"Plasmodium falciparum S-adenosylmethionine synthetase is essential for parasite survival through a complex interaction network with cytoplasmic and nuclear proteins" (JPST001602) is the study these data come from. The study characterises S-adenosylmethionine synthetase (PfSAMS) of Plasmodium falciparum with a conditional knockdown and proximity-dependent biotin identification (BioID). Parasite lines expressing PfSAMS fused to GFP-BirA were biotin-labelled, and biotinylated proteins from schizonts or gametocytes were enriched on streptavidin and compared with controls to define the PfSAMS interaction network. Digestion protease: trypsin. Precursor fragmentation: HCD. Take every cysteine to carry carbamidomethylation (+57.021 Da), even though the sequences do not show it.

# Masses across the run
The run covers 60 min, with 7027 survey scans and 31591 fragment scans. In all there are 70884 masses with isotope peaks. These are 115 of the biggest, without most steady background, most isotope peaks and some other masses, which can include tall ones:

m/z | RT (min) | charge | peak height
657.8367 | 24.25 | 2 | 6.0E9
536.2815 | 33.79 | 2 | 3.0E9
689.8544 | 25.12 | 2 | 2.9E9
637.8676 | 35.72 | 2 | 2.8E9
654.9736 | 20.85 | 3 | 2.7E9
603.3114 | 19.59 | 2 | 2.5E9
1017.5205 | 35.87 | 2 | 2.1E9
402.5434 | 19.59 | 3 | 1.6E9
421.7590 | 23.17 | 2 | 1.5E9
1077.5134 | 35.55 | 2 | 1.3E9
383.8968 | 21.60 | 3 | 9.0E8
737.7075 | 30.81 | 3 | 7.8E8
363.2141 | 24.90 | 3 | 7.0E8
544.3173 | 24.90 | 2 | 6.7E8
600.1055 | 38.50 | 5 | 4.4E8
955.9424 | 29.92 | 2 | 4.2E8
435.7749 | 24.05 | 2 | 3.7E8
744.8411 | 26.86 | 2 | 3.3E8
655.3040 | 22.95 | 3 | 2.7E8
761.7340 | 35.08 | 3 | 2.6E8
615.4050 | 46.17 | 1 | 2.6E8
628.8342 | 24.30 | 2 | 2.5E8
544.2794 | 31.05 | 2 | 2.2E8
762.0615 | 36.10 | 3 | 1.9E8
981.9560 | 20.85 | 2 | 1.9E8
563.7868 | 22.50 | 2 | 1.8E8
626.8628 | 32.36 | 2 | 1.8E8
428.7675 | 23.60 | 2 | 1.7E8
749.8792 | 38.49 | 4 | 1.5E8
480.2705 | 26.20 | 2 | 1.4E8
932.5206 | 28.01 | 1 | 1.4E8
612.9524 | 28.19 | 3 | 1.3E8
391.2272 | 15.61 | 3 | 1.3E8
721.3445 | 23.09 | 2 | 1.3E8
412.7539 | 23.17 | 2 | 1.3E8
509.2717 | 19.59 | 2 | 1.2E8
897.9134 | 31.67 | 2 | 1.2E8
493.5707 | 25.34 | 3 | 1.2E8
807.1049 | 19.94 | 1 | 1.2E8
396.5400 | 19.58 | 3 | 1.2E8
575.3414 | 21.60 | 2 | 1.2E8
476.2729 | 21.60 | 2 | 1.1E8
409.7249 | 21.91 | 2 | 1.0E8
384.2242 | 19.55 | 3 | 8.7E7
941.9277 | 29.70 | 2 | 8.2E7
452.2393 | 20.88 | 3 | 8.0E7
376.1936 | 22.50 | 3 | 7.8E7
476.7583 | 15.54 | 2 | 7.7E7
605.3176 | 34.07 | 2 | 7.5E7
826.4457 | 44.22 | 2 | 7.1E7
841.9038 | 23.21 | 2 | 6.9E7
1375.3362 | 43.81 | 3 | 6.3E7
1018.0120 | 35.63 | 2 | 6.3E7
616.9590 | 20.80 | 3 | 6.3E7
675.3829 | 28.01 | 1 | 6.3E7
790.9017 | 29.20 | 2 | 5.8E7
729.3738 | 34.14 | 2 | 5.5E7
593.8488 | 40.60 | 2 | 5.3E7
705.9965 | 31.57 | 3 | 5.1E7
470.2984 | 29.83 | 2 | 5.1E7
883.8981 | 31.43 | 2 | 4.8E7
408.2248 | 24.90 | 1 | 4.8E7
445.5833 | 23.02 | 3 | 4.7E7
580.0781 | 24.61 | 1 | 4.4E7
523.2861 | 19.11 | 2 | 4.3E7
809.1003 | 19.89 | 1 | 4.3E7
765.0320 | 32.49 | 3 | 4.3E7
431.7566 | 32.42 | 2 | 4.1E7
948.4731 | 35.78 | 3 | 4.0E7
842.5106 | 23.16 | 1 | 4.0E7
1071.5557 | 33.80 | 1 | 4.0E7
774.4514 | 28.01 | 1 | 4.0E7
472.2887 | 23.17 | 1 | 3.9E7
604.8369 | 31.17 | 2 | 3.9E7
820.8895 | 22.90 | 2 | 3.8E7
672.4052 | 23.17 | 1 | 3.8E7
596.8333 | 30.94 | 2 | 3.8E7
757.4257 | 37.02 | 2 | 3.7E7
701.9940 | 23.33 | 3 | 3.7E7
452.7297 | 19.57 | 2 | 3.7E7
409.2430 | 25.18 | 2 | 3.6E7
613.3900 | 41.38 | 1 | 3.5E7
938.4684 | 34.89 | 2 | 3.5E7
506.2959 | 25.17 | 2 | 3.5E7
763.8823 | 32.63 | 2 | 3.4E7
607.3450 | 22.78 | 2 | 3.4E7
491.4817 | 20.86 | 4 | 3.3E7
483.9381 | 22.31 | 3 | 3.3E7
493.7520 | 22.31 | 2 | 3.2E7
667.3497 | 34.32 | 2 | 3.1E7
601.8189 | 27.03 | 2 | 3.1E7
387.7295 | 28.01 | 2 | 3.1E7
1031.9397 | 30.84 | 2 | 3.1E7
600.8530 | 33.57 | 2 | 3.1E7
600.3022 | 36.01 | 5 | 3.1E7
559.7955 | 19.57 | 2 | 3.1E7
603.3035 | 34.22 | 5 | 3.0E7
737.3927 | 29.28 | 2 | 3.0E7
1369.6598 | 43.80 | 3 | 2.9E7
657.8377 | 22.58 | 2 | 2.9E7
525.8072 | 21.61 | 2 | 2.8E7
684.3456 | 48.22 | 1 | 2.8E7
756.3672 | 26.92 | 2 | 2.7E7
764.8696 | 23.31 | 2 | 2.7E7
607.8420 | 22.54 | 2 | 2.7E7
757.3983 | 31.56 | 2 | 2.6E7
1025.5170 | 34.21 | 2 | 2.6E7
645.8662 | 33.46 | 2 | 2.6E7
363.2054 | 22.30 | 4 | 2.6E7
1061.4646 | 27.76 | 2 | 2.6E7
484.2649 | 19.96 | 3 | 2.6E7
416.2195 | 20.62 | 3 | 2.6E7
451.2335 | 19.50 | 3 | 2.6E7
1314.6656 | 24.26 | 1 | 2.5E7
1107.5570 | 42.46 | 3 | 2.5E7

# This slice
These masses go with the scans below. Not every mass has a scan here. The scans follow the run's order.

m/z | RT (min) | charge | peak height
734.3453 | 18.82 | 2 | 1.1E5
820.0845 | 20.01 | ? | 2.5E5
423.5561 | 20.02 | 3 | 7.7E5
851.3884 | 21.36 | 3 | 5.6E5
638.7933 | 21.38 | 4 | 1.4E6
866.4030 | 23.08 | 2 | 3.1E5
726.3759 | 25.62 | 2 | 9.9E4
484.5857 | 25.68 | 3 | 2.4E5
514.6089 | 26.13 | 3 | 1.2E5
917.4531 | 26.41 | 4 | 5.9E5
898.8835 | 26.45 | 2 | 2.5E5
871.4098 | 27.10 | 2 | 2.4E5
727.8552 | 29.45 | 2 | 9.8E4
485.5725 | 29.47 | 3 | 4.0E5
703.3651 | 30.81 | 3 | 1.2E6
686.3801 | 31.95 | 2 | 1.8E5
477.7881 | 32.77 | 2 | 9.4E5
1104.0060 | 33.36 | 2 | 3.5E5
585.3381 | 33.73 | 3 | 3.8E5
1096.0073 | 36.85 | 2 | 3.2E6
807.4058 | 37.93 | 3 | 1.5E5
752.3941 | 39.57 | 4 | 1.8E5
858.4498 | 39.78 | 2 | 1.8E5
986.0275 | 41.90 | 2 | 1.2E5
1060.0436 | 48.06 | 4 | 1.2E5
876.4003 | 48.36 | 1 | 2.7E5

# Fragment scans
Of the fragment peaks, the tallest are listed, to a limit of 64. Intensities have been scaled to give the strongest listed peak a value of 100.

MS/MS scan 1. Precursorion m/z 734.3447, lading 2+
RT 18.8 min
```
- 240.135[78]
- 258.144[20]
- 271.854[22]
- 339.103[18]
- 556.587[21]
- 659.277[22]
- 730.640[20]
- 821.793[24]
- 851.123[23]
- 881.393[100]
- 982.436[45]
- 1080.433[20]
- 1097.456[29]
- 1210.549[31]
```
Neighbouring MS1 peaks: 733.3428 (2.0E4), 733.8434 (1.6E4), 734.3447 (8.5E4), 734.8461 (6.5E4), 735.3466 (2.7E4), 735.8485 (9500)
Interpretation: EKIDTPYNDNMK, high, 90%
Annotation: 240.135 -> b2-H2O; 258.144 -> b2; 881.393 -> y7; 982.436 -> y8; 1080.433 -> y9-NH3; 1097.456 -> y9; 1210.549 -> y10

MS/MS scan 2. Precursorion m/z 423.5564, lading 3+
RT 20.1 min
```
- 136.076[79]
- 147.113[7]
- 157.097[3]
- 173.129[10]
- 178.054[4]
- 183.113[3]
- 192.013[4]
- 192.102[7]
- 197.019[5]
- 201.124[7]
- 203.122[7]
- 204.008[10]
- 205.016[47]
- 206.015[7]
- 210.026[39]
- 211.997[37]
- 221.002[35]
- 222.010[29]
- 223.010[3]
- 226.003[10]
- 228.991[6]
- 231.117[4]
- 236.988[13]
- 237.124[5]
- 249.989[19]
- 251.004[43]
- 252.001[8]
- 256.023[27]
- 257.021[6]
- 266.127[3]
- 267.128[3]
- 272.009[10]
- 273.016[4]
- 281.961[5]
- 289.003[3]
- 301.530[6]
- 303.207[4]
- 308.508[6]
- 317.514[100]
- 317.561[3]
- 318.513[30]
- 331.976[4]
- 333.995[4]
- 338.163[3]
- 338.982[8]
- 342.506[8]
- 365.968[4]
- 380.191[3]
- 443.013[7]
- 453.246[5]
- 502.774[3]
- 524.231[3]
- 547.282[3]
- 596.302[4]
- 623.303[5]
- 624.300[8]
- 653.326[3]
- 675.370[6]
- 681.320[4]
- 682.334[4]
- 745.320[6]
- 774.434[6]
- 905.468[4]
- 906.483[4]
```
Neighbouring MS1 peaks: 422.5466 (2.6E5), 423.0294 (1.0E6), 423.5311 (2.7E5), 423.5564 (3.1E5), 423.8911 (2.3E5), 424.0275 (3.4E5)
Interpretation: YTVMVKEDGVK, very high, 99%
Annotation: 136.076 -> imm. Y; 147.113 -> y1; 237.124 -> a2; 303.207 -> y3; 453.246 -> y8++; 502.774 -> y9++; 547.282 -> y5; 675.370 -> y6; 774.434 -> y7; 905.468 -> y8

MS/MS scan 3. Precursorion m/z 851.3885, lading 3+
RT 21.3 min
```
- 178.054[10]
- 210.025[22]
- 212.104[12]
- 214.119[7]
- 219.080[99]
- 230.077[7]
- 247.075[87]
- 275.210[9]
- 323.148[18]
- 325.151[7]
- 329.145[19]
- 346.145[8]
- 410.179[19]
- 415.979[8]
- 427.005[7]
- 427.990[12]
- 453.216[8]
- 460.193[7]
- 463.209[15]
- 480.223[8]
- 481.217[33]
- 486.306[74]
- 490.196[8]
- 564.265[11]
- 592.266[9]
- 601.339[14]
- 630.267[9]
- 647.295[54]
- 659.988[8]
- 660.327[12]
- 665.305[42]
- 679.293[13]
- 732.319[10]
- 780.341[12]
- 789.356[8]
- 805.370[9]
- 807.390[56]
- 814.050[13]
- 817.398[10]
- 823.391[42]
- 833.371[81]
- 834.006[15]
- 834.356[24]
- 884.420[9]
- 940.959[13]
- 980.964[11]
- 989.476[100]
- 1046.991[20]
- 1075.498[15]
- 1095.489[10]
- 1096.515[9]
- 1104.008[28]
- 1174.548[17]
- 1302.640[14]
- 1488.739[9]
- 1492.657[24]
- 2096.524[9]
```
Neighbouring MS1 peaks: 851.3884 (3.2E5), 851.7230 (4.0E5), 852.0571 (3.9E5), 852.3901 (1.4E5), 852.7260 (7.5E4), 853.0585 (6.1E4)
Interpretation: DMVNDPNYDSVKVEETDDPNKK, very high, 99%
Annotation: 212.104 -> internal PN; 214.119 -> internal VN; 219.080 -> a2; 230.077 -> internal ND; 247.075 -> b2; 275.210 -> y2; 329.145 -> internal VND; 346.145 -> b3; 460.193 -> b4; 486.306 -> y4; 490.196 -> internal DPNY; 601.339 -> y5; 817.398 -> y7; 940.959 -> y16++; 980.964 -> y17-NH3++; 989.476 -> y17++; 1046.991 -> y18++; 1075.498 -> y9; 1095.489 -> y19-NH3++; 1104.008 -> y19++; 1174.548 -> y10; 1302.640 -> y11; 1488.739 -> y13

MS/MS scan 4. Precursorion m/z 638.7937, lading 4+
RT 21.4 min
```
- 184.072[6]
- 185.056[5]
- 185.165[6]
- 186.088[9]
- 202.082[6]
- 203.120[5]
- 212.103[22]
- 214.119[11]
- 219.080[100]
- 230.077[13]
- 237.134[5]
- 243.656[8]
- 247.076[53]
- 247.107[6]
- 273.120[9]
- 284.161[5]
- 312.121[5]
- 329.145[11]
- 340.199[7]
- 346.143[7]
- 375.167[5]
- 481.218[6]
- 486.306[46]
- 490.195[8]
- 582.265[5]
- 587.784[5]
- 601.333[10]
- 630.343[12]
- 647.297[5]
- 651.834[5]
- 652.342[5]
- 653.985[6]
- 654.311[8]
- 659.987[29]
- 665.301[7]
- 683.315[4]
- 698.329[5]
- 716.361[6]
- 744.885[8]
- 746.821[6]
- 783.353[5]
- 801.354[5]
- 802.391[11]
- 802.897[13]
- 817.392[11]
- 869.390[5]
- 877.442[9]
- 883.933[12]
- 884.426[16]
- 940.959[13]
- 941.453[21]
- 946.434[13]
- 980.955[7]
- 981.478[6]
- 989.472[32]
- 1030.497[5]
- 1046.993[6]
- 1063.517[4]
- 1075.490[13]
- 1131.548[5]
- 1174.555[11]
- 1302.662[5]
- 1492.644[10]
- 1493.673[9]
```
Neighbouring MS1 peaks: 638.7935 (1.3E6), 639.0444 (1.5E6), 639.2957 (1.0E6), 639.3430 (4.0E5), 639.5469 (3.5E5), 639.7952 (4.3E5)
Same neutral mass as scan 3, in a different charge state and at about the same time. The peaks in common include that scan's y4, y5, y9, y10, y11, y16++, y17++ and y18++.
Interpretation: DMVNDPNYDSVKVEETDDPNKK, very high, 99%
Annotation: 202.082 -> internal ND-CO; 212.103 -> internal PN; 214.119 -> internal VN; 219.080 -> a2; 230.077 -> internal ND; 243.656 -> y4++; 247.076 -> b2; 329.145 -> internal VND; 340.199 -> internal PNK; 346.143 -> b3; 375.167 -> internal PNY; 486.306 -> y4; 490.195 -> internal DPNY; 587.784 -> y10++; 601.333 -> y5; 651.834 -> y11++; 652.342 -> y11++ isotope; 659.987 -> y17+++; 698.329 -> y18+++; 716.361 -> y6; 744.885 -> y13++; 802.391 -> y14++; 802.897 -> y14++ isotope; 883.933 -> y15++; 940.959 -> y16++; 941.453 -> y16++ isotope; 980.955 -> y17-NH3++; 989.472 -> y17++; 1046.993 -> y18++; 1075.490 -> y9; 1174.555 -> y10; 1302.662 -> y11

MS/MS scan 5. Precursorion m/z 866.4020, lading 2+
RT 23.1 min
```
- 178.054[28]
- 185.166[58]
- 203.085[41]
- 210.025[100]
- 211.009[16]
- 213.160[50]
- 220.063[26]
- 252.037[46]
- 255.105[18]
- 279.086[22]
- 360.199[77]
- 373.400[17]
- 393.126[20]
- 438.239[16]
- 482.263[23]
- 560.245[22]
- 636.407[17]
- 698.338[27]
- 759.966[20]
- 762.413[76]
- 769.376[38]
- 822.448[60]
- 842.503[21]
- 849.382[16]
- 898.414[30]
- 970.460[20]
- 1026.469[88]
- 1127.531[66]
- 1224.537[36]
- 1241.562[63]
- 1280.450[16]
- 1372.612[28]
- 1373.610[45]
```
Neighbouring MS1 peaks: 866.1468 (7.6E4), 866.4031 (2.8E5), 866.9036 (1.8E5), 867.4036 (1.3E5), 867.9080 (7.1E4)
Interpretation: VLM(ox)MNTGAEASETAYK, very high, 99%
Annotation: 185.166 -> a2; 213.160 -> b2; 279.086 -> internal M(ox)M; 360.199 -> b3; 393.126 -> internal M(ox)MN; 482.263 -> y4; 698.338 -> y6; 769.376 -> y7; 898.414 -> y8; 1026.469 -> y10; 1127.531 -> y11; 1224.537 -> y12-NH3; 1241.562 -> y12; 1372.612 -> y13; 1373.610 -> y13 isotope

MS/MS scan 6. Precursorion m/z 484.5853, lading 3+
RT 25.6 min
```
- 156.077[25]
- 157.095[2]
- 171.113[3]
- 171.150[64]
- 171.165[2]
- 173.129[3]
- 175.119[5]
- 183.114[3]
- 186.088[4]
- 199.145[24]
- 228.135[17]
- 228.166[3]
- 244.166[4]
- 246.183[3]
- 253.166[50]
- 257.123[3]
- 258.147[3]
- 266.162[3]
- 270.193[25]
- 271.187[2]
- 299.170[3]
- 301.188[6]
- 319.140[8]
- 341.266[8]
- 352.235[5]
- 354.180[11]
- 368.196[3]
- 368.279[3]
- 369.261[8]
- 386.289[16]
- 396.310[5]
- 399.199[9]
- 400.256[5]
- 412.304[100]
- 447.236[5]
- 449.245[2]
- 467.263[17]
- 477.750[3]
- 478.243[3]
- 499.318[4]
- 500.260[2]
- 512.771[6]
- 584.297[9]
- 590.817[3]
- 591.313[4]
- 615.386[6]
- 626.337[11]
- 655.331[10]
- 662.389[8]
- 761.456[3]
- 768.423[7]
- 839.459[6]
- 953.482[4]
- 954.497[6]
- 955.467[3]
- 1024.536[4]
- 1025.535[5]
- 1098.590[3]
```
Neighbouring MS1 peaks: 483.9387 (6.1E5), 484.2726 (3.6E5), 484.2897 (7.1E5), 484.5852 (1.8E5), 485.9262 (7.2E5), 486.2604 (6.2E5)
Interpretation: EKNMGMVYVVGPK, high, 90%
Annotation: 244.166 -> y2; 258.147 -> b2; 301.188 -> y3; 354.180 -> b3-H2O; 400.256 -> y4; 662.389 -> y6; 761.456 -> y7
Another precursor seems to contribute: VVAGVANALAHKYH, charge 3, m/z 483.94; its peaks: 156.077 -> y1; 199.145 -> b2; 319.140 -> y2; 447.236 -> y3; 584.297 -> y4; 655.331 -> y5; 839.459 -> y7; 1024.536 -> y9

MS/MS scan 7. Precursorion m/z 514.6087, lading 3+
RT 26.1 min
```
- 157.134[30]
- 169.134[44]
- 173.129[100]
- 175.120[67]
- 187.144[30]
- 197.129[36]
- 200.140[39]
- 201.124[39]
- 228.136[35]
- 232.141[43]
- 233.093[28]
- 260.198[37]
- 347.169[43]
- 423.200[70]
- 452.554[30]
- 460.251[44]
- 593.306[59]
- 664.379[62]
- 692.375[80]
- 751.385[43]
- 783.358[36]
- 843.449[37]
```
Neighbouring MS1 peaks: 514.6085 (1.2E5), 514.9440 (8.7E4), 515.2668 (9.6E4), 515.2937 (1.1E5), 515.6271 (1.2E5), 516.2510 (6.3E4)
Interpretation: IHAGDVVVYQIN(deam)GR, very high, 99%
Annotation: 175.120 -> y1; 232.141 -> y2; 347.169 -> y3; 460.251 -> y4; 593.306 -> b6; 664.379 -> a7; 692.375 -> b7

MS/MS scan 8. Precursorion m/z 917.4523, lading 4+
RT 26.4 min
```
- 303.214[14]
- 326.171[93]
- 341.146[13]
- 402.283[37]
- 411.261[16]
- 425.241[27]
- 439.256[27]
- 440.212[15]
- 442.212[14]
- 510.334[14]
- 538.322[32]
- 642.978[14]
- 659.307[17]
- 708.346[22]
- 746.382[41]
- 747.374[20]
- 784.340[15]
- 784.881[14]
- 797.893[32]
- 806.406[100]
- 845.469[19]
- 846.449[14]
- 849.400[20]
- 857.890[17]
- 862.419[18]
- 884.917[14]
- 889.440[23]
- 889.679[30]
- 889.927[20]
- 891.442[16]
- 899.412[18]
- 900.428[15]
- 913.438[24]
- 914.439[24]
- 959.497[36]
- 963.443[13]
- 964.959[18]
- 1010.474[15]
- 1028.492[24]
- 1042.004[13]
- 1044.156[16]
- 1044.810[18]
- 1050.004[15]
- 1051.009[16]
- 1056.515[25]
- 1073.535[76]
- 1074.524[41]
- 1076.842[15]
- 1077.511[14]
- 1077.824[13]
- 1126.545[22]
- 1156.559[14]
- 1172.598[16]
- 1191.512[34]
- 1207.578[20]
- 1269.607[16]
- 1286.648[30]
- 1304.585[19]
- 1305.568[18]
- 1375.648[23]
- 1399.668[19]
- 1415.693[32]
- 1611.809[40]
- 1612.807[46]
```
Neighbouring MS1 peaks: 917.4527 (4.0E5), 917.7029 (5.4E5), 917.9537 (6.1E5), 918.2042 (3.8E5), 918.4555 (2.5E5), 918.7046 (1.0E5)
Interpretation: IPDLVTDENEKTNVEETQPVENVNNVNDDVRK, very high, 99%
Annotation: 303.214 -> y2; 326.171 -> b3; 402.283 -> y3; 411.261 -> a4; 425.241 -> internal PDLV; 439.256 -> b4; 440.212 -> internal PVEN; 538.322 -> b5; 708.346 -> y12++; 746.382 -> y6; 784.881 -> b14++; 797.893 -> y14-NH3++; 806.406 -> y14++; 959.497 -> y8; 1028.492 -> b18++; 1050.004 -> y18++; 1056.515 -> y9-NH3; 1073.535 -> y9; 1076.842 -> y28+++; 1126.545 -> b10; 1156.559 -> y20++; 1172.598 -> y10; 1269.607 -> y11-NH3; 1286.648 -> y11; 1415.693 -> y12; 1611.809 -> y14; 1612.807 -> y14 isotope

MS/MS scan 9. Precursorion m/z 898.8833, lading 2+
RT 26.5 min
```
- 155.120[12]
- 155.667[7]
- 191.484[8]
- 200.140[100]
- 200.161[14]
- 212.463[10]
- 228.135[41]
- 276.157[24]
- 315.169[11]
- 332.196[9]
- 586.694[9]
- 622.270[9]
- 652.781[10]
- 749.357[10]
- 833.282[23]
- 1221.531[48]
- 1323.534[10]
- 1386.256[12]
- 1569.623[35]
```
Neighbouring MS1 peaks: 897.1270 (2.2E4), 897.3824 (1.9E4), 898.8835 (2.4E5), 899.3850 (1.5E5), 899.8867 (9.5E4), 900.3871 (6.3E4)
Interpretation: NISCTPDEMNMDIKE, high, 90%
Annotation: 200.140 -> a2; 228.135 -> b2; 276.157 -> y2; 315.169 -> b3; 652.781 -> y11-H2O++; 749.357 -> y6; 1221.531 -> y10; 1569.623 -> y13

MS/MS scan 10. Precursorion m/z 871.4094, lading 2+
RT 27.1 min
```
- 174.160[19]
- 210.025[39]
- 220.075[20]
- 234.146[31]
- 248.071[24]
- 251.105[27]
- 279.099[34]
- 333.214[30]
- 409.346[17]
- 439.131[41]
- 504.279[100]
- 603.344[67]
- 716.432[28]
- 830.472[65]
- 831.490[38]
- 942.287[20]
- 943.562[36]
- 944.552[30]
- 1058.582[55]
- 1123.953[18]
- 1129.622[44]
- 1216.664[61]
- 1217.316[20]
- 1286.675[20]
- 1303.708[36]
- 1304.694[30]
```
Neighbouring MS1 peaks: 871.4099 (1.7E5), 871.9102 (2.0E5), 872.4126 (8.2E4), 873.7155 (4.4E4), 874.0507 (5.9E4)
Interpretation: YDCSSADINIVGNVSK, very high, 99%
Annotation: 220.075 -> internal CS-CO; 234.146 -> y2; 248.071 -> internal CS; 251.105 -> a2; 279.099 -> b2; 333.214 -> y3; 439.131 -> b3; 504.279 -> y5; 603.344 -> y6; 716.432 -> y7; 830.472 -> y8; 943.562 -> y9; 1058.582 -> y10; 1129.622 -> y11; 1216.664 -> y12; 1286.675 -> y13-NH3; 1303.708 -> y13

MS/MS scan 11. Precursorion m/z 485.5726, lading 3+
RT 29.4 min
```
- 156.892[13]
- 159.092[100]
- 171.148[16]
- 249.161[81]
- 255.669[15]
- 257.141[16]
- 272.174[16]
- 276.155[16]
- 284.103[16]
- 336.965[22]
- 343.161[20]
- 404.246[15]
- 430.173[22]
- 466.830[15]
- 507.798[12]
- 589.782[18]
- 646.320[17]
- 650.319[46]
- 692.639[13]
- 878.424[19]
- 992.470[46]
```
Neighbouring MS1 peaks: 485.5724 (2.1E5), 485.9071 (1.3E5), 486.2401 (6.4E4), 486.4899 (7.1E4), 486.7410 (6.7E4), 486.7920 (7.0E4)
Interpretation: YIWNEVMDKEK, very high, 99%
Annotation: 159.092 -> imm. W; 249.161 -> a2; 276.155 -> y2; 343.161 -> internal NEV; 404.246 -> y3; 430.173 -> internal WNE; 589.782 -> y9++; 646.320 -> y10++; 650.319 -> y5; 878.424 -> y7; 992.470 -> y8

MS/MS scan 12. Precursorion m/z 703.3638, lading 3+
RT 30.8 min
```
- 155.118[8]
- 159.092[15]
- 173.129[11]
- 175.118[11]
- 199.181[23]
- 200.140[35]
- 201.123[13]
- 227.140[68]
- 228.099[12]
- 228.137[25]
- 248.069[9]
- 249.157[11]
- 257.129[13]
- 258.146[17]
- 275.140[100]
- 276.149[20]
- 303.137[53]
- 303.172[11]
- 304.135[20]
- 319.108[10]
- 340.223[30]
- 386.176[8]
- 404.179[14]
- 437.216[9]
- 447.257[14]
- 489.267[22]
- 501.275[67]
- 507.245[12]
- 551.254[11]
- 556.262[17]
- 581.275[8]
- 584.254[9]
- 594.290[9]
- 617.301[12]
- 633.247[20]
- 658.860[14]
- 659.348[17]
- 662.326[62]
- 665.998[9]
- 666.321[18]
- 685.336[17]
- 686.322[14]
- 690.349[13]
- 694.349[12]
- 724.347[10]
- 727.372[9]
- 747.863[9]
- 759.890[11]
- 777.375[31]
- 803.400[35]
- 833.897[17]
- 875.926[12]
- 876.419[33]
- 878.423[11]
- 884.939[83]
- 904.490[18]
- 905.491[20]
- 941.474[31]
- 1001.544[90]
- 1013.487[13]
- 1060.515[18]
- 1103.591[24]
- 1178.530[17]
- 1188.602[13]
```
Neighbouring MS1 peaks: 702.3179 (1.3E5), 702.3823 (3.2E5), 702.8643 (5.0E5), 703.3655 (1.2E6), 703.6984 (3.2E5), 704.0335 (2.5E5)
Interpretation: (ac)-ALIYSSDKKDDDIINVEK, high, 90%
Annotation: 227.140 -> b2; 258.146 -> y2-H2O; 340.223 -> b3; 489.267 -> y4; 658.860 -> y11++; 659.348 -> b6-H2O; 759.890 -> y13++; 803.400 -> y14++; 875.926 -> y15-H2O++; 876.419 -> y15-NH3++; 884.939 -> y15++; 941.474 -> y16++; 1060.515 -> y9; 1188.602 -> y10

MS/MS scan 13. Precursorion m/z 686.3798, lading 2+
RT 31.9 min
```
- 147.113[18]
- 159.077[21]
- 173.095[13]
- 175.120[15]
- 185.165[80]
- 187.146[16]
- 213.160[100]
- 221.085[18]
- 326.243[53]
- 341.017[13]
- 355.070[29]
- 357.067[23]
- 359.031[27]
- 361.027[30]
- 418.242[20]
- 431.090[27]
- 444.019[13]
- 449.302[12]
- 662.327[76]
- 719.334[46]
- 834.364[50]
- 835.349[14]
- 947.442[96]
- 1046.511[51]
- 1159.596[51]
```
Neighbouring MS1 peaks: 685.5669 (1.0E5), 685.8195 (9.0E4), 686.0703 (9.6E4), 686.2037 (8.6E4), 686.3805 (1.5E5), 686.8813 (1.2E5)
Interpretation: IVLVLDGEDVGSR, very high, 99%
Annotation: 175.120 -> y1; 185.165 -> a2; 213.160 -> b2; 326.243 -> b3; 418.242 -> y4; 719.334 -> y7; 834.364 -> y8; 947.442 -> y9; 1046.511 -> y10; 1159.596 -> y11

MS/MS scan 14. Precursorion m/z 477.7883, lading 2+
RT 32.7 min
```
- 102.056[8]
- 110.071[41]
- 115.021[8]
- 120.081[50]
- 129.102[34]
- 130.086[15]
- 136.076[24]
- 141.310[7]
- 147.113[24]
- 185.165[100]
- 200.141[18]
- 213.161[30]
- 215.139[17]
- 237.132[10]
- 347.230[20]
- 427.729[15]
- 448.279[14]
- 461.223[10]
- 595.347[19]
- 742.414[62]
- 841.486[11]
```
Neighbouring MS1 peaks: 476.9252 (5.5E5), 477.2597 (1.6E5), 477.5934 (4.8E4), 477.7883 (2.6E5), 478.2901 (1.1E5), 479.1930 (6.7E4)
Interpretation: IVFFTTVK, very high, 99%
Annotation: 120.081 -> imm. F; 129.102 -> y1-H2O; 130.086 -> y1-NH3; 147.113 -> y1; 185.165 -> a2; 213.161 -> b2; 347.230 -> y3; 448.279 -> y4; 595.347 -> y5; 742.414 -> y6; 841.486 -> y7

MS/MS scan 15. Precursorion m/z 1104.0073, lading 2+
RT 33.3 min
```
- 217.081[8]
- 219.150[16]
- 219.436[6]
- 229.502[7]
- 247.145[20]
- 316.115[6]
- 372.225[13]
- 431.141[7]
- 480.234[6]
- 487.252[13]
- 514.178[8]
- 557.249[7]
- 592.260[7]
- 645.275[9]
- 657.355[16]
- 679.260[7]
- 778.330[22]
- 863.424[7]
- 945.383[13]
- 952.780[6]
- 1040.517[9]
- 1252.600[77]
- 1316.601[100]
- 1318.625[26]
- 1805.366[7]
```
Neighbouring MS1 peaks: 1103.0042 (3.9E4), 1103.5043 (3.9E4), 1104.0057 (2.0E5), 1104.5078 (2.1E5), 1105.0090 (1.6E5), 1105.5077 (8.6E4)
Interpretation: FVTDEEGIPDNWM(ox)GLDAGPK, high, 90%
Annotation: 217.081 -> internal TD; 219.150 -> a2; 247.145 -> b2; 316.115 -> internal EEG; 372.225 -> y4; 431.141 -> internal DEEG; 487.252 -> y5; 592.260 -> b5; 657.355 -> y7; 778.330 -> b7; 1040.517 -> y10-CH4SO; 1252.600 -> y12-CH4SO; 1316.601 -> y12

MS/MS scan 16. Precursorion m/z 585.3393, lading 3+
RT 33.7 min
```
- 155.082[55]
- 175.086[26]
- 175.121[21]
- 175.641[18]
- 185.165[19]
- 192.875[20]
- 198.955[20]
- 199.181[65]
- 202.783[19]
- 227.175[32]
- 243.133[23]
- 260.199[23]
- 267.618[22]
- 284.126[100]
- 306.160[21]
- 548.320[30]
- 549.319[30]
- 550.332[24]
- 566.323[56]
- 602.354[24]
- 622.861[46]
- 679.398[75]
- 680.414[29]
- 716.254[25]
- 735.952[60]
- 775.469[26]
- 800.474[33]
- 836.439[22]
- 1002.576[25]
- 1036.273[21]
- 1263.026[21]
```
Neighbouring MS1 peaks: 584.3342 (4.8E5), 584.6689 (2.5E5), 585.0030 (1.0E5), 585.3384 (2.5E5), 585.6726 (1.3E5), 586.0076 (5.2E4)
Interpretation: GPEIIIEEVKEEIKK, high, 90%
Annotation: 155.082 -> b2; 199.181 -> internal II-CO; 227.175 -> internal II; 243.133 -> internal EI; 284.126 -> b3; 566.323 -> y9++; 622.861 -> y10++; 679.398 -> y11++; 735.952 -> y12++; 800.474 -> y13++; 1002.576 -> y8

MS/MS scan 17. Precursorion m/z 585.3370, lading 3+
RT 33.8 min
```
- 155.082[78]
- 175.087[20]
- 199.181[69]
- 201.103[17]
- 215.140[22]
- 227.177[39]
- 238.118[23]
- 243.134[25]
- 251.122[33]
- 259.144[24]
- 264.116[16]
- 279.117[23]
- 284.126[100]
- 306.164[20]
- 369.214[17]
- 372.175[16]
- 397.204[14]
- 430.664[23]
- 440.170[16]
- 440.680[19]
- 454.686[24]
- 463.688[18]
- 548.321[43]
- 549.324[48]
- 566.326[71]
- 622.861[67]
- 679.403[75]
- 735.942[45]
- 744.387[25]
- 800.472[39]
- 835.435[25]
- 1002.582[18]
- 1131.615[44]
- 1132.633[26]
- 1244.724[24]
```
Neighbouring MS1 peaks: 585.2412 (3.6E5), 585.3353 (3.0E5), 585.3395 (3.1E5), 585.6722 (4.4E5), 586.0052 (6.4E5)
The same precursor as scan 16 and at about the same time. Recurring here: that scan's b2, b3, y8, y9++, y10++, y11++, y12++ and y13++.
Interpretation: GPEIIIEEVKEEIKK, high, 90%
Annotation: 155.082 -> b2; 199.181 -> internal II-CO; 215.140 -> internal EI-CO; 227.177 -> internal II; 243.134 -> internal EI; 284.126 -> b3; 369.214 -> a4; 372.175 -> internal IEE; 397.204 -> b4; 566.326 -> y9++; 622.861 -> y10++; 679.403 -> y11++; 735.942 -> y12++; 800.472 -> y13++; 1002.582 -> y8; 1131.615 -> y9; 1244.724 -> y10

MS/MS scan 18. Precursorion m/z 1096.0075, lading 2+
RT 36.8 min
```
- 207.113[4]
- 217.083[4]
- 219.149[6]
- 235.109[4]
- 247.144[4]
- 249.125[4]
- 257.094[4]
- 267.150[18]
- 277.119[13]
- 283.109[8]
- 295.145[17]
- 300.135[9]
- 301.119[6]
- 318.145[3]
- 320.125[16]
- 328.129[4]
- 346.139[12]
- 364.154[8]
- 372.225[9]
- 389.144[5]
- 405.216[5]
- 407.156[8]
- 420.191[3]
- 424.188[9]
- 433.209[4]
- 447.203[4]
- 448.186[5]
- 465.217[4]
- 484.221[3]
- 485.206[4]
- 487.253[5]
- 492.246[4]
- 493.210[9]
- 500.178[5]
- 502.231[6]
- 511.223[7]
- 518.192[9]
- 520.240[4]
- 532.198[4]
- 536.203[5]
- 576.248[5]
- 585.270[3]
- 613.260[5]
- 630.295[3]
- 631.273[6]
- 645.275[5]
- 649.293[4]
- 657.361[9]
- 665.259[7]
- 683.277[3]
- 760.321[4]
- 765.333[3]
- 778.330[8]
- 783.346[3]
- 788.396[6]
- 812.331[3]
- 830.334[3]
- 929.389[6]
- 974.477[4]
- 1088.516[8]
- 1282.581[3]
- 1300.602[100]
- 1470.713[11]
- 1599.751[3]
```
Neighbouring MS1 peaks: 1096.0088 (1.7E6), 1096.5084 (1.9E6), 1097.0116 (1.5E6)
Against scan 15, this peptide measures about 16.00 Da lighter. Recurring here: scan 15's b2, b7, y4, y5 and y7. Shifted by that mass: scan 15's y12 to 1300.602.
Interpretation: FVTDEEGIPDNWMGLDAGPK, very high, 99%
Annotation: 219.149 -> a2; 247.144 -> b2; 372.225 -> y4; 487.253 -> y5; 657.361 -> y7; 760.321 -> b7-H2O; 778.330 -> b7; 788.396 -> y8; 974.477 -> y9; 1088.516 -> y10; 1282.581 -> y12-H2O; 1300.602 -> y12; 1470.713 -> y14; 1599.751 -> y15

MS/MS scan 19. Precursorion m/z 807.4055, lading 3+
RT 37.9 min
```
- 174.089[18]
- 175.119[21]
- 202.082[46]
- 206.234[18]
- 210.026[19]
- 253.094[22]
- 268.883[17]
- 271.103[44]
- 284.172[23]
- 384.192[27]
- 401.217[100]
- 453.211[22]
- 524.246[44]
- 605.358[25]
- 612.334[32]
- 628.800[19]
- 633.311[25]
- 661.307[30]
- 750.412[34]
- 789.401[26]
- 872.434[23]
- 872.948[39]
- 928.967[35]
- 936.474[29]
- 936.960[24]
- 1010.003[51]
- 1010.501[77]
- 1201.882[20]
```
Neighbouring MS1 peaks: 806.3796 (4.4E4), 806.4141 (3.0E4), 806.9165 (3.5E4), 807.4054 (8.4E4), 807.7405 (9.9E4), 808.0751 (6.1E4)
Interpretation: NSSIFQEDLYPPIIMRDPER, high, 90%
Annotation: 174.089 -> a2; 175.119 -> y1; 202.082 -> b2; 271.103 -> b3-H2O; 384.192 -> b4-H2O; 401.217 -> y3; 612.334 -> y10++; 750.412 -> y12++; 872.434 -> y14++; 936.474 -> y15++; 1010.003 -> y16++; 1010.501 -> b17++

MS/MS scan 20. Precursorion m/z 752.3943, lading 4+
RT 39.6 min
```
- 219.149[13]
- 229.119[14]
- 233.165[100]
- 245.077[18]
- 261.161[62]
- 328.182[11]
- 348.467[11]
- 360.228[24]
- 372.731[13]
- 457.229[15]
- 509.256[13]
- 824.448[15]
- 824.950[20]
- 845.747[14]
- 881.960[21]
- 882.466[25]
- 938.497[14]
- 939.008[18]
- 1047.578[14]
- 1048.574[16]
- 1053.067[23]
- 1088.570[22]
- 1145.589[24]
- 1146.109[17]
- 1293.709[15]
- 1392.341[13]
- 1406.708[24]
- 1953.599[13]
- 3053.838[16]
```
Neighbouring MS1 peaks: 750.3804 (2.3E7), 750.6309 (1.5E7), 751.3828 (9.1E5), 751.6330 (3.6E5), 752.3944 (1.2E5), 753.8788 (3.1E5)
Interpretation: LFVLDEADDLIDIKNNMSSQVETIKR, high, 90%
Annotation: 229.119 -> internal LD; 233.165 -> a2; 245.077 -> internal DE; 261.161 -> b2; 360.228 -> b3; 457.229 -> internal VLDE; 824.448 -> y14++; 824.950 -> y14++ isotope; 881.960 -> y15++; 882.466 -> y15++ isotope; 938.497 -> y16++; 1047.578 -> y9; 1048.574 -> y9 isotope; 1145.589 -> y20++; 1406.708 -> y12

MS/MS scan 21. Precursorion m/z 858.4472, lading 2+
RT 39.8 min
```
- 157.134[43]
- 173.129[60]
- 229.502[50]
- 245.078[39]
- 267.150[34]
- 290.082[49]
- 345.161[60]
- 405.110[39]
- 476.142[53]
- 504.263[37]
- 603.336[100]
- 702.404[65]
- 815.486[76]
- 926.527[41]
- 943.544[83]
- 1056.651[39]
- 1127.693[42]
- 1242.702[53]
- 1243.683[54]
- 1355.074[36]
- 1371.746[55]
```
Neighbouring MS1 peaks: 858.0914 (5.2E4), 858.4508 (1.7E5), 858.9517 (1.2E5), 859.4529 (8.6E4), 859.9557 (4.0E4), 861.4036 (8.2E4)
Interpretation: IACEDALQIVVEDIK, very high, 99%
Annotation: 157.134 -> a2; 245.078 -> internal ED; 290.082 -> internal CE; 345.161 -> b3; 405.110 -> internal CED; 476.142 -> internal ACED; 504.263 -> y4; 603.336 -> y5; 702.404 -> y6; 815.486 -> y7; 926.527 -> y8-NH3; 943.544 -> y8; 1242.702 -> y11; 1371.746 -> y12

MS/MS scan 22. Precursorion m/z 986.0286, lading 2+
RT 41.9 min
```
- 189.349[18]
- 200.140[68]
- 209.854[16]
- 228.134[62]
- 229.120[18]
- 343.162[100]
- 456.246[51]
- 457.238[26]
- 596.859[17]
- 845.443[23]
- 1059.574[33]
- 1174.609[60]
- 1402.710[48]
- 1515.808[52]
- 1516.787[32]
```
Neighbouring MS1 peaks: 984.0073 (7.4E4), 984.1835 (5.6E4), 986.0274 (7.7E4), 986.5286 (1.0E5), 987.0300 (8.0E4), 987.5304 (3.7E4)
Interpretation: NIDIIDIDTIDITNLNR, high, 90%
Annotation: 200.140 -> a2; 228.134 -> b2; 229.120 -> internal ID; 343.162 -> b3; 456.246 -> b4; 845.443 -> y7; 1059.574 -> y9; 1174.609 -> y10; 1402.710 -> y12; 1515.808 -> y13

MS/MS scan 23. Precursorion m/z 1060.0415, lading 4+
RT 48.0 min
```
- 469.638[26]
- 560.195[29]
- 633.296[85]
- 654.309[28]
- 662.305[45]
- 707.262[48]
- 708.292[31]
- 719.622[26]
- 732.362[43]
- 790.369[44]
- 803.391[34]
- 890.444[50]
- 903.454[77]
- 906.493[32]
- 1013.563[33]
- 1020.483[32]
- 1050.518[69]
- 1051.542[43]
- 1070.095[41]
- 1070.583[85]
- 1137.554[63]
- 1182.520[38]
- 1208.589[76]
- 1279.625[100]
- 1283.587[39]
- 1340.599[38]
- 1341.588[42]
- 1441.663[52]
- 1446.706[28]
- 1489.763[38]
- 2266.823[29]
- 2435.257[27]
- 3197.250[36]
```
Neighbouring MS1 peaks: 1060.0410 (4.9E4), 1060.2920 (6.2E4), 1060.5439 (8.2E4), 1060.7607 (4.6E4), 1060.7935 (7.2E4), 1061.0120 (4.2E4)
Interpretation: VDLPIISEKDKNDILNFAIPMGCNFIAASFIQSADDVR, low, 60%
Annotation: 560.195 -> internal PMGCN; 662.305 -> y6; 707.262 -> internal PMGCNF; 790.369 -> y7; 903.454 -> y8; 1050.518 -> y9; 1070.095 -> b19++; 1137.554 -> y10; 1208.589 -> y11; 1279.625 -> y12

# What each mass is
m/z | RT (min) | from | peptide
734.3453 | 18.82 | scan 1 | EKIDTPYNDNMK
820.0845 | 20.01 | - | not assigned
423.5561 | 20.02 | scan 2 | YTVMVKEDGVK
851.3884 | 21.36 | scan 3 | DMVNDPNYDSVKVEETDDPNKK
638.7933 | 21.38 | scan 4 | DMVNDPNYDSVKVEETDDPNKK
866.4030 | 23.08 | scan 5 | VLM(ox)MNTGAEASETAYK
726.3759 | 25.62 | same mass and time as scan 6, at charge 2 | EKNMGMVYVVGPK
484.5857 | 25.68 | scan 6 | EKNMGMVYVVGPK
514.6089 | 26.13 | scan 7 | IHAGDVVVYQIN(deam)GR
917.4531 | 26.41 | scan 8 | IPDLVTDENEKTNVEETQPVENVNNVNDDVRK
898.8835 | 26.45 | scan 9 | NISCTPDEMNMDIKE
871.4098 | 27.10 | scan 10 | YDCSSADINIVGNVSK
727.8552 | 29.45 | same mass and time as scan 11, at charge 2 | YIWNEVMDKEK
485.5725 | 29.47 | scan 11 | YIWNEVMDKEK
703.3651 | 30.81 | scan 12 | (ac)-ALIYSSDKKDDDIINVEK
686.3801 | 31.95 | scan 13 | IVLVLDGEDVGSR
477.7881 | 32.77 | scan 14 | IVFFTTVK
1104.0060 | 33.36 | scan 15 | FVTDEEGIPDNWM(ox)GLDAGPK
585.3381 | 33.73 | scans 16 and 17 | GPEIIIEEVKEEIKK
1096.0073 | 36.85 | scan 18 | FVTDEEGIPDNWMGLDAGPK
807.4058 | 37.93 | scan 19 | NSSIFQEDLYPPIIMRDPER
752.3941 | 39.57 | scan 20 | LFVLDEADDLIDIKNNMSSQVETIKR
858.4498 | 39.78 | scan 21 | IACEDALQIVVEDIK
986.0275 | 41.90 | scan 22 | NIDIIDIDTIDITNLNR
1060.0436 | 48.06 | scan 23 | VDLPIISEKDKNDILNFAIPMGCNFIAASFIQSADDVR (uncertain)
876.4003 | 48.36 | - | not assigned